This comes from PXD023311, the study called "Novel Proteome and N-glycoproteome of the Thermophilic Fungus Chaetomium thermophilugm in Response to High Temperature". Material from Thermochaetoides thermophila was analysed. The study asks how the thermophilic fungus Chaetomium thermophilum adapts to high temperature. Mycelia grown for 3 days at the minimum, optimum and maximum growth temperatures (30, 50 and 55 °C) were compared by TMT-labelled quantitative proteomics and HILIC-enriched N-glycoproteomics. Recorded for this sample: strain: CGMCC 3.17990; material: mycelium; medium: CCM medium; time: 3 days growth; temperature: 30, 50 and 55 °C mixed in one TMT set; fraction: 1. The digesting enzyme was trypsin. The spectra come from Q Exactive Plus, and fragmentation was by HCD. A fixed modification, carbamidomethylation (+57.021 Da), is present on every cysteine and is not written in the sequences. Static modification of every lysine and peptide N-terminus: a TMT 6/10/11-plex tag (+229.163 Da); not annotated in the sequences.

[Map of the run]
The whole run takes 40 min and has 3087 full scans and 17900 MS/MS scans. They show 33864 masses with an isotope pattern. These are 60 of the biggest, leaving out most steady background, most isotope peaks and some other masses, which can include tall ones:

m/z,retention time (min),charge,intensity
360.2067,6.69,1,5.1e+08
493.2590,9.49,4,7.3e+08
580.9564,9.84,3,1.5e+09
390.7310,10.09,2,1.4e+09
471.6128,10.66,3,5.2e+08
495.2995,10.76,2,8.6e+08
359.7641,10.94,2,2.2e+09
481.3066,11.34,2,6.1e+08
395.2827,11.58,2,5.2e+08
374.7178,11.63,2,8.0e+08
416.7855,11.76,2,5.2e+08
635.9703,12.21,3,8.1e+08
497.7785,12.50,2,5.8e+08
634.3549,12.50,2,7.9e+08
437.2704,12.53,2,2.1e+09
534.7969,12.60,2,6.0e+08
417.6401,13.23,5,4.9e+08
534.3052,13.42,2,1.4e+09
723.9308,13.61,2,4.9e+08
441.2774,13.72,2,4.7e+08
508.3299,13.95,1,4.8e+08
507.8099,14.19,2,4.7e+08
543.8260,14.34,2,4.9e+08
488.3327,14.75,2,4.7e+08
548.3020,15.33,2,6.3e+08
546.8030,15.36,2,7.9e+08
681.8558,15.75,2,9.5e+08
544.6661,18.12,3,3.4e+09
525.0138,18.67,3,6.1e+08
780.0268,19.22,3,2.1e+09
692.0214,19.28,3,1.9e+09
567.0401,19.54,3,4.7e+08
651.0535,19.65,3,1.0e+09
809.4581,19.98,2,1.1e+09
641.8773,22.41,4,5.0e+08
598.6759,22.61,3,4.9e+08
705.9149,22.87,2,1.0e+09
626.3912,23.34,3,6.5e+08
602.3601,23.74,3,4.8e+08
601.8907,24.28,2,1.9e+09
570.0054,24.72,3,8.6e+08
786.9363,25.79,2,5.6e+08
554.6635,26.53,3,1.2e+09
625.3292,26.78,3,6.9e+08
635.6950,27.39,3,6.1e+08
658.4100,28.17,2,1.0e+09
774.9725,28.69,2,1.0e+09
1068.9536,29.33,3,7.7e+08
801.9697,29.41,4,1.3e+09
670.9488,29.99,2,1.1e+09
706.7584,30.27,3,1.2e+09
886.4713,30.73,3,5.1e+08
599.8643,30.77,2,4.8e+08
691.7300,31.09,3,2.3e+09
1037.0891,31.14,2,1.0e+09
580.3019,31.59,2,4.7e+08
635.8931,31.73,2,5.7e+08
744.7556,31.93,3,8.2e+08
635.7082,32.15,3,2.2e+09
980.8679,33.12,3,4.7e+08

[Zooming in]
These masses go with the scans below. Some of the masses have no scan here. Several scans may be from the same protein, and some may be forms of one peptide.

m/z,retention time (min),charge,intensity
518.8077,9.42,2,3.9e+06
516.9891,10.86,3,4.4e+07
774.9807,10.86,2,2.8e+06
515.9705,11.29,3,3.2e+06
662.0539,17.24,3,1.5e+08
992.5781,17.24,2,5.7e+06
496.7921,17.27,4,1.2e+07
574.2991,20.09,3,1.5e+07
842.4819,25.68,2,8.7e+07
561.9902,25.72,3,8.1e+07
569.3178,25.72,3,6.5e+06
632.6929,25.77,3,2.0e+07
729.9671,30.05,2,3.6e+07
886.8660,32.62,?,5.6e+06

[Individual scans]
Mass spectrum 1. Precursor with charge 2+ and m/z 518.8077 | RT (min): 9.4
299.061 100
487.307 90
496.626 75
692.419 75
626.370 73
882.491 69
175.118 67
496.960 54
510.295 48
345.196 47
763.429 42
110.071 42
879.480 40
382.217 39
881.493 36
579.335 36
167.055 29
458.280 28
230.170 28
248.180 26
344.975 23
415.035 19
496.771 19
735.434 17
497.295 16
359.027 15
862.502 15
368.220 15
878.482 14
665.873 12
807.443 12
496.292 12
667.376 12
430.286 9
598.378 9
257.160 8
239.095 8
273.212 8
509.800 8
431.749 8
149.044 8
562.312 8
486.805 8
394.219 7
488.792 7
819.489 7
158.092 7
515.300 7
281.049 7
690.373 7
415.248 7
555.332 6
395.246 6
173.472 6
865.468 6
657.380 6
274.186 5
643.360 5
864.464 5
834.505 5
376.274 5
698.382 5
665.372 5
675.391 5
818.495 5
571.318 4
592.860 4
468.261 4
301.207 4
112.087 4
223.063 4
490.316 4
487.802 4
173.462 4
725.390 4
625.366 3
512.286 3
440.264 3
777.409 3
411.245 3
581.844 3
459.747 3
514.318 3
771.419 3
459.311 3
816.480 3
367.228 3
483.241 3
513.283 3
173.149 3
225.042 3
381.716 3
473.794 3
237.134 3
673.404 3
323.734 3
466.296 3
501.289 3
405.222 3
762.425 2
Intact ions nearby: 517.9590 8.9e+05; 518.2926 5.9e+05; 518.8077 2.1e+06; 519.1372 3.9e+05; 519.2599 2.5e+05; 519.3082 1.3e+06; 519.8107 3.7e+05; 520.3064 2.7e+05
Candidate: DLPAHVR (near certain, 99%)
Protein: Pyruvate carboxylase (CTHT_0073000, G0SHQ5, Chaetomium thermophilum)
Assignments: 110.071 [H immonium], 112.087 [R-NH3 immonium], 158.092 [y1-NH3+], 175.118 [y1+], 230.170 [intact tag], 257.160 [y2-NH3+], 274.186 [y2+], 345.196 [b1+], 382.217 [b5++], 394.219 [y3-NH3+], 405.222 [internal-PAHV], 411.245 [y3+], 430.286 [a2+], 431.749 [b6++], 458.280 [b2+], 509.800 [precursor-H2O++], 510.295 [precursor-NH3++], 555.332 [b3+], 562.312 [y5-NH3+], 579.335 [y5+], 598.378 [a4+], 626.370 [b4+], 675.391 [y6-NH3+], 692.419 [y6+], 735.434 [a5+], 763.429 [b5+], 834.505 [a6+], 862.502 [b6+]

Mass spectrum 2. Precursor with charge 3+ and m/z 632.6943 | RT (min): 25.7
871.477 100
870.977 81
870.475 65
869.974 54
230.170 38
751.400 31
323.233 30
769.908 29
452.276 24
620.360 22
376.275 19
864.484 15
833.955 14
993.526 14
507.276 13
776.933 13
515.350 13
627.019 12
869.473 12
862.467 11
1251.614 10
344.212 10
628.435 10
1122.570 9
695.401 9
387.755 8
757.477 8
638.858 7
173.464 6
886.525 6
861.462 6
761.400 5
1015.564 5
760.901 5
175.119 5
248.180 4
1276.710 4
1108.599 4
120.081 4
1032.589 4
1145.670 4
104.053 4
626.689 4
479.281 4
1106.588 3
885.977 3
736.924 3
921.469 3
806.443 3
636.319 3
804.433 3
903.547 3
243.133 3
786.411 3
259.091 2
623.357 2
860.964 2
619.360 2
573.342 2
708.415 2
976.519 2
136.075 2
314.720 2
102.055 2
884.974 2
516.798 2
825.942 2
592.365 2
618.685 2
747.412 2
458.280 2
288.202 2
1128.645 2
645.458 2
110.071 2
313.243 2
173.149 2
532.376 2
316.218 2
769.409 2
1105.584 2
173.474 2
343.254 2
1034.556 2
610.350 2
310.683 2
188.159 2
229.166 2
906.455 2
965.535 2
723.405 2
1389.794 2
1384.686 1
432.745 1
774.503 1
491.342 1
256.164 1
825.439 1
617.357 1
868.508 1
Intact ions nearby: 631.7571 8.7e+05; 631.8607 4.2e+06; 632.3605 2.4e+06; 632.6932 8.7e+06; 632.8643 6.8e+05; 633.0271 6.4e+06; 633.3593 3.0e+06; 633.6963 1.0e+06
Candidate: NYLMLEEEIRK (near certain, 99%)
Protein: Mitochondrial import inner membrane translocase subunit TIM50 (CTHT_0074700, G0SI68, Chaetomium thermophilum)
Assignments: 102.055 [E immonium], 104.053 [M immonium], 136.075 [Y immonium], 230.170 [intact tag], 314.720 [y3-NH3++], 316.218 [a1+], 323.233 [y3++], 344.212 [b1+], 376.275 [y1+], 387.755 [y4++], 452.276 [y5++], 479.281 [a2+], 507.276 [b2+], 515.350 [y2-NH3+], 516.798 [y6++], 532.376 [y2+], 573.342 [y7++], 592.365 [a3+], 620.360 [b3+], 626.689 [precursor-H2O+++], 627.019 [precursor-NH3+++], 628.435 [y3-NH3+], 638.858 [y8++], 645.458 [y3+], 695.401 [y9++], 723.405 [a4+], 751.400 [b4+], 757.477 [y4-NH3+], 760.901 [b10++], 761.400 [b10++ 13C], 774.503 [y4+], 776.933 [y10++], 864.484 [b5+], 886.525 [y5-NH3+], 903.547 [y5+], 965.535 [a6+], 993.526 [b6+], 1015.564 [y6-NH3+], 1032.589 [y6+], 1122.570 [b7+], 1128.645 [y7-NH3+], 1145.670 [y7+], 1251.614 [b8+], 1276.710 [y8+], 1389.794 [y9+]

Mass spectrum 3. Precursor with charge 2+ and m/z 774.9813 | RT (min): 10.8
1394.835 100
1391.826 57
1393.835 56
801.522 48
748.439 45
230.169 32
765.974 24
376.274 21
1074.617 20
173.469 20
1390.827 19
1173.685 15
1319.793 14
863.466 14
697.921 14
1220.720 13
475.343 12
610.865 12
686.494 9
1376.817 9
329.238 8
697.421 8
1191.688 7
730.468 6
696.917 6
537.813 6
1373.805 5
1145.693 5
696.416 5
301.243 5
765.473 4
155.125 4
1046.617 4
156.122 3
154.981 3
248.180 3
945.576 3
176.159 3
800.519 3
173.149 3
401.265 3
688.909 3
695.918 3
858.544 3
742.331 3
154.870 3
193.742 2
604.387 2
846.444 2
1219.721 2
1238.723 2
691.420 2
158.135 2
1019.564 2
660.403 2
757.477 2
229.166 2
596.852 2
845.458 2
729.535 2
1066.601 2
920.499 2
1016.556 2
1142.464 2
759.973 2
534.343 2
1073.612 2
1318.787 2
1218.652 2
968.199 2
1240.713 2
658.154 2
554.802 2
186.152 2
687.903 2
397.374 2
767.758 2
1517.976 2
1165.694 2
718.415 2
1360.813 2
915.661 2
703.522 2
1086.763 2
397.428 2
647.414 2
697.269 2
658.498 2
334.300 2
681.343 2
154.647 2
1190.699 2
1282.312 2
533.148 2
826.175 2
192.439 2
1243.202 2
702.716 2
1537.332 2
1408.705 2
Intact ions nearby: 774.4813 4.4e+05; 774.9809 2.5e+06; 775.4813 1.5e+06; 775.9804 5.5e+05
Candidate: VKDGSEVK (near certain, 99%)
Protein: Pyruvate carboxylase (CTHT_0073000, G0SHQ5, Chaetomium thermophilum)
Assignments: 230.169 [intact tag], 301.243 [a1+], 329.238 [b1+], 376.274 [y1+], 475.343 [y2+], 537.813 [b6++], 604.387 [y3+], 610.865 [y7++], 658.498 [a2+], 686.494 [b2+], 691.420 [y4+], 748.439 [y5+], 765.974 [precursor-H2O++], 801.522 [b3+], 845.458 [y6-H2O+], 846.444 [y6-NH3+], 858.544 [b4+], 863.466 [y6+], 945.576 [b5+], 1046.617 [a6+], 1074.617 [b6+], 1145.693 [a7+], 1173.685 [b7+], 1220.720 [y7+]

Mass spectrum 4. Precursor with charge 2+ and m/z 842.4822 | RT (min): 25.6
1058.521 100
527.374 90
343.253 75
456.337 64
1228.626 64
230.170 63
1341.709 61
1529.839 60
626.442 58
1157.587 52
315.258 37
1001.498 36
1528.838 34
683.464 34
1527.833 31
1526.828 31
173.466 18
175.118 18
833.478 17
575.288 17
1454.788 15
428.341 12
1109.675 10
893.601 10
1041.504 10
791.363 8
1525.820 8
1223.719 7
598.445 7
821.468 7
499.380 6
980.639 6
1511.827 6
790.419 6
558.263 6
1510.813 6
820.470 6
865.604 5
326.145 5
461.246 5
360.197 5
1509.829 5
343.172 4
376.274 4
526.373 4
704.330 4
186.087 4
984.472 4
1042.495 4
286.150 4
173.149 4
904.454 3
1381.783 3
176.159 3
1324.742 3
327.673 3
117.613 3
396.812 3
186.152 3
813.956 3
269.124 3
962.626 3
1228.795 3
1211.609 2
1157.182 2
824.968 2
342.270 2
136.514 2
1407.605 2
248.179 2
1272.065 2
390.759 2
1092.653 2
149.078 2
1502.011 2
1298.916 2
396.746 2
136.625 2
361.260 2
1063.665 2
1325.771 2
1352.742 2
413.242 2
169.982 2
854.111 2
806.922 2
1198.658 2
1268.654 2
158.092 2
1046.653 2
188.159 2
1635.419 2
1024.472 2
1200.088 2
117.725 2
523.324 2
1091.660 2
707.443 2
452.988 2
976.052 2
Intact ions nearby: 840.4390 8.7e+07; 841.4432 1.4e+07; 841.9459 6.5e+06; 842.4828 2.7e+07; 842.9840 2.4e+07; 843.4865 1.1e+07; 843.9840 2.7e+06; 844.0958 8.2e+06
Candidate: LLAVGPLSENTGQR (near certain, 99%)
Protein: Pyruvate carboxylase (CTHT_0073000, G0SHQ5, Chaetomium thermophilum)
Assignments: 158.092 [y1-NH3+], 175.118 [y1+], 186.087 [internal-GQ], 230.170 [intact tag], 286.150 [y2-NH3+], 315.258 [a1+], 343.172 [y3-NH3+], 343.253 [b1+], 360.197 [y3+], 428.341 [a2+], 456.337 [b2+], 461.246 [y4+], 499.380 [a3+], 527.374 [b3+], 558.263 [y5-NH3+], 575.288 [y5+], 598.445 [a4+], 626.442 [b4+], 683.464 [b5+], 704.330 [y6+], 791.363 [y7+], 833.478 [precursor-H2O++], 865.604 [a7+], 893.601 [b7+], 904.454 [y8+], 962.626 [b8-H2O+], 980.639 [b8+], 984.472 [y9-NH3+], 1001.498 [y9+], 1058.521 [y10+], 1091.660 [b9-H2O+], 1109.675 [b9+], 1157.587 [y11+], 1211.609 [y12-NH3+], 1223.719 [b10+], 1228.626 [y12+], 1341.709 [y13+], 1381.783 [b12+]

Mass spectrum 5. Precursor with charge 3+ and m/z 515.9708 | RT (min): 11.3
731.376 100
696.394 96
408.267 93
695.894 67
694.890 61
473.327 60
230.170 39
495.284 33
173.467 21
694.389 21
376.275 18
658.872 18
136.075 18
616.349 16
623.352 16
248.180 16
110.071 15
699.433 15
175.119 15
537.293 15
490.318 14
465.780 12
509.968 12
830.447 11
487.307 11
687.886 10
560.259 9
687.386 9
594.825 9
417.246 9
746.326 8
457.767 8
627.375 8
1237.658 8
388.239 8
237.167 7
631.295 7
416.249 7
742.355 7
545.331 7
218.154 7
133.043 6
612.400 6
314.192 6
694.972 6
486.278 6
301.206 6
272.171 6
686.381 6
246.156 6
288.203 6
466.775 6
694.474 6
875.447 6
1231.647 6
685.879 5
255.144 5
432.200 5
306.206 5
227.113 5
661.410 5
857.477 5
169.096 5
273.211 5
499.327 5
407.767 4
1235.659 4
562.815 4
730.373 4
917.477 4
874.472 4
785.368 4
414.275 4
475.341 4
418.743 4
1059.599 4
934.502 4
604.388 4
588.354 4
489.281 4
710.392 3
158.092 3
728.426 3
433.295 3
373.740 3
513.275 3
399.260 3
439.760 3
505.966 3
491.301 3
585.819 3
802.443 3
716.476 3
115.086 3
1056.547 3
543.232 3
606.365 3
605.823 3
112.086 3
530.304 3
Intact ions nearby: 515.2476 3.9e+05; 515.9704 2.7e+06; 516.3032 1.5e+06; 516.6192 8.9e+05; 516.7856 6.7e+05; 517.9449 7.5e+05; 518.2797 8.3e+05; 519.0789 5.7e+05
Candidate: ASVEN(deam)VSRPK (near certain, 99%)
Protein: Pyruvate carboxylase (CTHT_0073000, G0SHQ5, Chaetomium thermophilum)
Assignments: 112.086 [R-NH3 immonium], 230.170 [intact tag], 237.167 [y2++], 273.211 [a1+], 301.206 [b1+], 376.275 [y1+], 388.239 [b2+], 399.260 [y5-H2O++], 408.267 [y5++], 465.780 [y6++], 473.327 [y2+], 487.307 [b3+], 509.968 [precursor-H2O+++], 530.304 [y7++], 537.293 [b8++], 585.819 [b9++], 588.354 [a4+], 612.400 [y3-NH3+], 616.349 [b4+], 623.352 [y9++], 699.433 [y4-NH3+], 731.376 [b5+], 830.447 [b6+], 917.477 [b7+], 1056.547 [b8-NH3+], 1059.599 [y7+]

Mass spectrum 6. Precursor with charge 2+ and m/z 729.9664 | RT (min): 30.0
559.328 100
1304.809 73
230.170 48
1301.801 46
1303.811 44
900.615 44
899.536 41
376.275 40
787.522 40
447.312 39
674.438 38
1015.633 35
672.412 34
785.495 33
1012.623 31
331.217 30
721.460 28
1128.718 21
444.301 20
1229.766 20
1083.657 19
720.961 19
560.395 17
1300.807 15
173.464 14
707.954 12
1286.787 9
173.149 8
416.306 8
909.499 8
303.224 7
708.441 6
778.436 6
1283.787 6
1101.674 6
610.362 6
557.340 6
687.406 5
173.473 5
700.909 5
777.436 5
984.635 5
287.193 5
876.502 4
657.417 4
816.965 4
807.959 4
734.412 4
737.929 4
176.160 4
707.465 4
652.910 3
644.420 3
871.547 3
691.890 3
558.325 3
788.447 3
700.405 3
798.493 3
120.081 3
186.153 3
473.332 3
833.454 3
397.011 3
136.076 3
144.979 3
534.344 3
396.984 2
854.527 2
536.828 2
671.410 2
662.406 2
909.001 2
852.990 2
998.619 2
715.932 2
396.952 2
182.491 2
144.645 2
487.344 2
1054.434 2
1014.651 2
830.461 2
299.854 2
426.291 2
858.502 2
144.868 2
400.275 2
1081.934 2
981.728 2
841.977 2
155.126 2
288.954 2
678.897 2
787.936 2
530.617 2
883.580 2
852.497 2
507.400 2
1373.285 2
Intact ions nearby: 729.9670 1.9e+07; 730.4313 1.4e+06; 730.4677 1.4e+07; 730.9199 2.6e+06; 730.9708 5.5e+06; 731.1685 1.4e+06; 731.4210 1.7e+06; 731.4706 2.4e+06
Candidate: TIDILNIAK (near certain, 99%)
Protein: Pyruvate carboxylase (CTHT_0073000, G0SHQ5, Chaetomium thermophilum)
Assignments: 230.170 [intact tag], 303.224 [a1+], 331.217 [b1+], 376.275 [y1+], 416.306 [a2+], 426.291 [b2-H2O+], 444.301 [b2+], 447.312 [y2+], 559.328 [b3+], 560.395 [y3+], 644.420 [a4+], 657.417 [y4-NH3+], 672.412 [b4+], 674.438 [y4+], 720.961 [precursor-H2O++], 721.460 [precursor-NH3++], 785.495 [b5+], 787.522 [y5+], 871.547 [a6+], 883.580 [y6-NH3+], 899.536 [b6+], 1012.623 [b7+], 1015.633 [y7+], 1083.657 [b8+], 1128.718 [y8+]

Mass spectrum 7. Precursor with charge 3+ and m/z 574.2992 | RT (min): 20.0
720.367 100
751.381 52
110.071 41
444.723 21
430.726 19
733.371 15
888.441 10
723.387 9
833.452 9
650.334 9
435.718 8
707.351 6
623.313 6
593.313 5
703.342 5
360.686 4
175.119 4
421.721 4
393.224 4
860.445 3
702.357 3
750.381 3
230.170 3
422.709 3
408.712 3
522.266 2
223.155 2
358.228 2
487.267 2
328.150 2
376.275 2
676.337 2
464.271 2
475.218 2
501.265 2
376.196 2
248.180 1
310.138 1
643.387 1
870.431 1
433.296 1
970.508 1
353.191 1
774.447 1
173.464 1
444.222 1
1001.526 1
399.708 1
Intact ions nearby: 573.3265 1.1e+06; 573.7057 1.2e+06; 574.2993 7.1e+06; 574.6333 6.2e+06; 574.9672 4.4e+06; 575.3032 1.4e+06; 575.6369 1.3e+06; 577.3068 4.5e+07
Candidate: SFEGTHIPTEFAR (near certain, 99%)
Protein: Mitochondrial import inner membrane translocase subunit TIM50 (CTHT_0074700, G0SI68, Chaetomium thermophilum)
Assignments: 110.071 [H immonium], 175.119 [y1+], 230.170 [intact tag], 310.138 [internal-PTE-H2O], 328.150 [internal-PTE], 360.686 [y6++], 376.196 [y3-NH3+], 393.224 [y3+], 408.712 [y7-NH3++], 435.718 [b6-H2O++], 444.723 [b6++], 464.271 [b2+], 475.218 [internal-PTEF], 501.265 [b7++], 522.266 [y4+], 593.313 [b3+], 623.313 [y5+], 650.334 [b4+], 702.357 [y6-H2O+], 703.342 [y6-NH3+], 720.367 [y6+], 723.387 [a5+], 733.371 [b5-H2O+], 751.381 [b5+], 833.452 [y7+], 860.445 [a6+], 870.431 [b6-H2O+], 888.441 [b6+], 970.508 [y8+], 1001.526 [b7+]

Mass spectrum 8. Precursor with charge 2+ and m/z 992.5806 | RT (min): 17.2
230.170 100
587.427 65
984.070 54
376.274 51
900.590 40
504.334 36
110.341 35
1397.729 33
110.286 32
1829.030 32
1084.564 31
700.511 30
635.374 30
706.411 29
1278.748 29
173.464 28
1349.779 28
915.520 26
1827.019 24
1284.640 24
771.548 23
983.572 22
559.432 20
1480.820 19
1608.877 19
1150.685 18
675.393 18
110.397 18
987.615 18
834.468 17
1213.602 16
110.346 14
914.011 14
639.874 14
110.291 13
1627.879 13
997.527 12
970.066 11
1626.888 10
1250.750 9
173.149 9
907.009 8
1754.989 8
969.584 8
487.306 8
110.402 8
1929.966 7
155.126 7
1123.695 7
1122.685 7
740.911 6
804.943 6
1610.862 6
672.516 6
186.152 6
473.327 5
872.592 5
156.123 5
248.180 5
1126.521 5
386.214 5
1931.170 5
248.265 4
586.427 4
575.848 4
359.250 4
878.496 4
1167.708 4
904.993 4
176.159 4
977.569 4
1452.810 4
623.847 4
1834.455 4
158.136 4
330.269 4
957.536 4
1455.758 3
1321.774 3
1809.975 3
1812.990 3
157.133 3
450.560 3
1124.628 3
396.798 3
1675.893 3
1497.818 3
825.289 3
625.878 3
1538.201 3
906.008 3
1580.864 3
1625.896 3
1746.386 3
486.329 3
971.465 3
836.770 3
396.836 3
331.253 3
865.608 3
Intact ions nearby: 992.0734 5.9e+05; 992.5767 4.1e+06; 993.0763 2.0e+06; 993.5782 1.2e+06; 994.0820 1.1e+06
Candidate: KLAESYQAMQK (near certain, 99%)
Protein: Nascent polypeptide-associated complex subunit beta (CTHT_0014390, G0S1Q0, Chaetomium thermophilum)
Assignments: 230.170 [intact tag], 359.250 [y1-NH3+], 376.274 [y1+], 487.306 [y2-NH3+], 504.334 [y2+], 559.432 [a1+], 575.848 [b6++], 587.427 [b1+], 635.374 [y3+], 639.874 [b7++], 672.516 [a2+], 675.393 [b8++], 700.511 [b2+], 706.411 [y4+], 740.911 [b9++], 771.548 [b3+], 804.943 [b10++], 834.468 [y5+], 872.592 [a4+], 900.590 [b4+], 983.572 [precursor-H2O++], 984.070 [precursor-NH3++], 987.615 [b5+], 997.527 [y6+], 1084.564 [y7+], 1122.685 [a6+], 1123.695 [a6+ 13C], 1150.685 [b6+], 1213.602 [y8+], 1250.750 [a7+], 1278.748 [b7+], 1284.640 [y9+], 1349.779 [b8+], 1397.729 [y10+], 1480.820 [b9+], 1608.877 [b10+]

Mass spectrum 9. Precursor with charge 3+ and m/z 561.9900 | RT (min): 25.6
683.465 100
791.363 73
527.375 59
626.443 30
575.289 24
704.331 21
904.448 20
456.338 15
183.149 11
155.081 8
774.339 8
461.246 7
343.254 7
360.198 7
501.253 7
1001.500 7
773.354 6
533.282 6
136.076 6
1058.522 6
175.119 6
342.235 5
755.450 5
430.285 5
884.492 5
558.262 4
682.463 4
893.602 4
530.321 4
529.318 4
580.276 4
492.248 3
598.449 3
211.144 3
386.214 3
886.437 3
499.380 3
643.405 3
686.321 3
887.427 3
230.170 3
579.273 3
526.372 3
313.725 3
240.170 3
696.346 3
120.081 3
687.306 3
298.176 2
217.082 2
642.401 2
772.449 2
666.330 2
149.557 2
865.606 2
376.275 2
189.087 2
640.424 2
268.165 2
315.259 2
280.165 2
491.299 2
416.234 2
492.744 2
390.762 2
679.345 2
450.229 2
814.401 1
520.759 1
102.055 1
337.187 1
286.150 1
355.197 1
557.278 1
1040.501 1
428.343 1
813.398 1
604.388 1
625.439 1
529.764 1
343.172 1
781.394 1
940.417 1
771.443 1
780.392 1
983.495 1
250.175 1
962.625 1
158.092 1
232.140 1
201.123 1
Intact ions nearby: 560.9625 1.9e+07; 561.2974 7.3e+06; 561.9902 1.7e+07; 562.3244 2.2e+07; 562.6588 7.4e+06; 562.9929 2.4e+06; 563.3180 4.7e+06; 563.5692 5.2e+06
The same neutral mass as scan 4, at another charge and at about the same time. The peaks in common include scan 4's y3+, y4+, y5+, y6+, y7+, y8+, y9+ and y10+.
Candidate: LLAVGPLSENTGQR (near certain, 99%)
Protein: Pyruvate carboxylase (CTHT_0073000, G0SHQ5, Chaetomium thermophilum)
Assignments: 102.055 [E immonium], 155.081 [internal-GP], 158.092 [y1-NH3+], 175.119 [y1+], 183.149 [internal-PL-CO], 189.087 [internal-SE-CO], 201.123 [internal-LS], 211.144 [internal-PL], 217.082 [internal-SE], 230.170 [intact tag], 268.165 [internal-GPL], 280.165 [internal-PLS-H2O], 286.150 [y2-NH3+], 298.176 [internal-PLS], 315.259 [a1+], 343.172 [y3-NH3+], 343.254 [b1+], 355.197 [internal-GPLS], 360.198 [y3+], 428.343 [a2+], 456.338 [b2+], 461.246 [y4+], 492.248 [y9-H2O++], 492.744 [y9-NH3++], 499.380 [a3+], 501.253 [y9++], 520.759 [y10-H2O++], 527.375 [b3+], 529.764 [y10++], 557.278 [y5-H2O+], 558.262 [y5-NH3+], 575.289 [y5+], 598.449 [a4+], 626.443 [b4+], 683.465 [b5+], 686.321 [y6-H2O+], 687.306 [y6-NH3+], 704.331 [y6+], 773.354 [y7-H2O+], 774.339 [y7-NH3+], 791.363 [y7+], 865.606 [a7+], 886.437 [y8-H2O+], 887.427 [y8-NH3+], 893.602 [b7+], 904.448 [y8+], 962.625 [b8-H2O+], 983.495 [y9-H2O+], 1001.500 [y9+], 1040.501 [y10-H2O+], 1058.522 [y10+]

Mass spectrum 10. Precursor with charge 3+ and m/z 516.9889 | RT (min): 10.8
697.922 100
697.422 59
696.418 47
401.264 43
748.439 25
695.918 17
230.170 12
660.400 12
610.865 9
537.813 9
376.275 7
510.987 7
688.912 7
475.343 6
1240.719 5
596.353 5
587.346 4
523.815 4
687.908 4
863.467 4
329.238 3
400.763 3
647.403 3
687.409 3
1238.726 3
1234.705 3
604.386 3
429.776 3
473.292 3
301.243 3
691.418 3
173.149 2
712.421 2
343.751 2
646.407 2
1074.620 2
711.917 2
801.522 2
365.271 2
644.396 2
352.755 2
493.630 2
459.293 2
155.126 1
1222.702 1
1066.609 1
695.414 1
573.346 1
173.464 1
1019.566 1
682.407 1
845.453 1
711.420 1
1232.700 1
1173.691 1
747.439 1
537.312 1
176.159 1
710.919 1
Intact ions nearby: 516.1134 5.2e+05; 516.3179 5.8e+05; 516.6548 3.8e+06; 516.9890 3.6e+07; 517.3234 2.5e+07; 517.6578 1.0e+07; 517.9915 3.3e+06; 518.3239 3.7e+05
Same neutral mass as scan 3, in a different charge state and at about the same time. The peaks in common include that scan's b7+, y1+, y2+, y3+, y4+, y5+, y6+ and y7++.
Candidate: VKDGSEVK (near certain, 99%)
Protein: Pyruvate carboxylase (CTHT_0073000, G0SHQ5, Chaetomium thermophilum)
Assignments: 230.170 [intact tag], 301.243 [a1+], 329.238 [b1+], 343.751 [b2++], 376.275 [y1+], 401.264 [b3++], 429.776 [b4++], 473.292 [b5++], 475.343 [y2+], 510.987 [precursor-H2O+++], 537.813 [b6++], 587.346 [b7++], 604.386 [y3+], 610.865 [y7++], 691.418 [y4+], 748.439 [y5+], 801.522 [b3+], 845.453 [y6-H2O+], 863.467 [y6+], 1074.620 [b6+], 1173.691 [b7+]

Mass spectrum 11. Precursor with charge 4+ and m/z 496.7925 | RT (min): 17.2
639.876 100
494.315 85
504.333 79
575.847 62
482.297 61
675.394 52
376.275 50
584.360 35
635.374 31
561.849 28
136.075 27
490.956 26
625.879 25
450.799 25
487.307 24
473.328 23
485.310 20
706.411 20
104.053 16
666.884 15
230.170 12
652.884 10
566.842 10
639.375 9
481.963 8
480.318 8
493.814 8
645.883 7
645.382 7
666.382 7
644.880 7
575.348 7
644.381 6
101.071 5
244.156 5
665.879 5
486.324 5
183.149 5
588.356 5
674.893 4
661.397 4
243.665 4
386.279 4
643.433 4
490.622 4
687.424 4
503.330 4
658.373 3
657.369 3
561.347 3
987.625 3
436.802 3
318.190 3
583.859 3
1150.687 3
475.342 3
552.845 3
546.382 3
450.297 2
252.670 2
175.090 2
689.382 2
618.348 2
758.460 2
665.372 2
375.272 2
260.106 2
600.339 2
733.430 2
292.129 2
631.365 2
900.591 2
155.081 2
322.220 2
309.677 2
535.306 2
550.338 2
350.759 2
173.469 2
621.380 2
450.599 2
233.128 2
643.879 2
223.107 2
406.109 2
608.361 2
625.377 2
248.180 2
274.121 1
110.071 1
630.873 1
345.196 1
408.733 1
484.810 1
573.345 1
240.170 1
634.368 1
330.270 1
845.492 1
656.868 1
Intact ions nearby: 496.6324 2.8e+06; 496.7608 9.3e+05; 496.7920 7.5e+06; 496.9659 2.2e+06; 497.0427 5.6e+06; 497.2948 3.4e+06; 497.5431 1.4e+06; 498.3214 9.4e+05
The same neutral mass as scan 8, in a different charge state and at about the same time. The peaks in common include scan 8's b6+, b6++, b7++, b8++, y1+, y2+, y3+ and y4+.
Candidate: KLAESYQAMQK (near certain, 99%)
Protein: Nascent polypeptide-associated complex subunit beta (CTHT_0014390, G0S1Q0, Chaetomium thermophilum)
Assignments: 101.071 [Q immonium], 104.053 [M immonium], 136.075 [Y immonium], 230.170 [intact tag], 244.156 [y2-NH3++], 252.670 [y2++], 260.106 [internal-MQ], 292.129 [internal-YQ], 309.677 [y3-NH3++], 318.190 [y3++], 345.196 [y4-NH3++], 350.759 [b2++], 376.275 [y1+], 386.279 [b3++], 450.799 [b4++], 485.310 [b5-H2O++], 486.324 [y2-H2O+], 487.307 [y2-NH3+], 494.315 [b5++], 504.333 [y2+], 566.842 [b6-H2O++], 575.847 [b6++], 618.348 [y3-NH3+], 630.873 [b7-H2O++], 631.365 [b7-NH3++], 635.374 [y3+], 639.876 [b7++], 666.884 [b8-NH3++], 675.394 [b8++], 689.382 [y4-NH3+], 706.411 [y4+], 900.591 [b4+], 987.625 [b5+], 1150.687 [b6+]
Likely interfering peptide: GTSLVASPAVK, 3+, precursor 496.64. Ions: 475.342 [y2+], 546.382 [y3+], 588.356 [b4+], 643.433 [y4+], 687.424 [b5+], 758.460 [b6+], 845.492 [b7+]

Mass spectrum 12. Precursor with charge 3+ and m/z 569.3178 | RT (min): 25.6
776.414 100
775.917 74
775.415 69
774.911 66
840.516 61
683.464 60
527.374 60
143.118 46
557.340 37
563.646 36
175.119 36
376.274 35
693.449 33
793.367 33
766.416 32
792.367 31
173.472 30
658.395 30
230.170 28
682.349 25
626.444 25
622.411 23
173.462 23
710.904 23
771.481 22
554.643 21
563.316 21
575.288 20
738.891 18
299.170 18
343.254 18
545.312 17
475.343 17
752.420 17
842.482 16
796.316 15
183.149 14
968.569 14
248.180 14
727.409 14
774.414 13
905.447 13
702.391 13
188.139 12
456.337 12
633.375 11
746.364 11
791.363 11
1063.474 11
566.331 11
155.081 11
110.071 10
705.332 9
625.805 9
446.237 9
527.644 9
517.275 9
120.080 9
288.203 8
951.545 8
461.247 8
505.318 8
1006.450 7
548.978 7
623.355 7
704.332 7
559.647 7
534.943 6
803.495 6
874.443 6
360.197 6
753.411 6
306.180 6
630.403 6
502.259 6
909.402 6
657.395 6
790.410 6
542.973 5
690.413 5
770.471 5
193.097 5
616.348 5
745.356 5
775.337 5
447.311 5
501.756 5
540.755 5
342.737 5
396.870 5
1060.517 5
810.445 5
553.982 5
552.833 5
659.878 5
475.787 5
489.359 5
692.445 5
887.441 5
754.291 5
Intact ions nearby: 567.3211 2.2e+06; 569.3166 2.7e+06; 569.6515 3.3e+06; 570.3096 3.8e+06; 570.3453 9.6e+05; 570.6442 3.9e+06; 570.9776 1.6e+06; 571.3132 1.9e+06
Candidate: not identified

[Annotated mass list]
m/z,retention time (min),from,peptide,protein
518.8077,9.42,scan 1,DLPAHVR,Pyruvate carboxylase (G0SHQ5)
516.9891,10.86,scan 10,VKDGSEVK,Pyruvate carboxylase (G0SHQ5)
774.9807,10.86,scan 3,VKDGSEVK,Pyruvate carboxylase (G0SHQ5)
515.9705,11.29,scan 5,ASVEN(deam)VSRPK,Pyruvate carboxylase (G0SHQ5)
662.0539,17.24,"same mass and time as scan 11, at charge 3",KLAESYQAMQK,Nascent polypeptide-associated complex subunit beta (G0S1Q0)
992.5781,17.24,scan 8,KLAESYQAMQK,Nascent polypeptide-associated complex subunit beta (G0S1Q0)
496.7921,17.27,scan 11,KLAESYQAMQK,Nascent polypeptide-associated complex subunit beta (G0S1Q0)
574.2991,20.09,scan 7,SFEGTHIPTEFAR,Mitochondrial import inner membrane translocase subunit TIM50 (G0SI68)
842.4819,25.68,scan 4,LLAVGPLSENTGQR,Pyruvate carboxylase (G0SHQ5)
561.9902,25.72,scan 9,LLAVGPLSENTGQR,Pyruvate carboxylase (G0SHQ5)
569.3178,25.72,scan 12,unlabelled,-
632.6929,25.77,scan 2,NYLMLEEEIRK,Mitochondrial import inner membrane translocase subunit TIM50 (G0SI68)
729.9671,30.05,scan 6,TIDILNIAK,Pyruvate carboxylase (G0SHQ5)
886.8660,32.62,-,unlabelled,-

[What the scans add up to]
- Scans 1, 3, 4, 5, 6, 9 and 10: 5 peptides of Pyruvate carboxylase (CTHT_0073000, G0SHQ5, Chaetomium thermophilum). These scans cover residues 285-291, 596-604, 1070-1083, 1103-1112 and 1134-1141 of its 1192 residues.
- Scans 2 and 7: 2 peptides of Mitochondrial import inner membrane translocase subunit TIM50 (CTHT_0074700, G0SI68, Chaetomium thermophilum). These scans cover residues 386-398 and 467-477 of its 525 residues.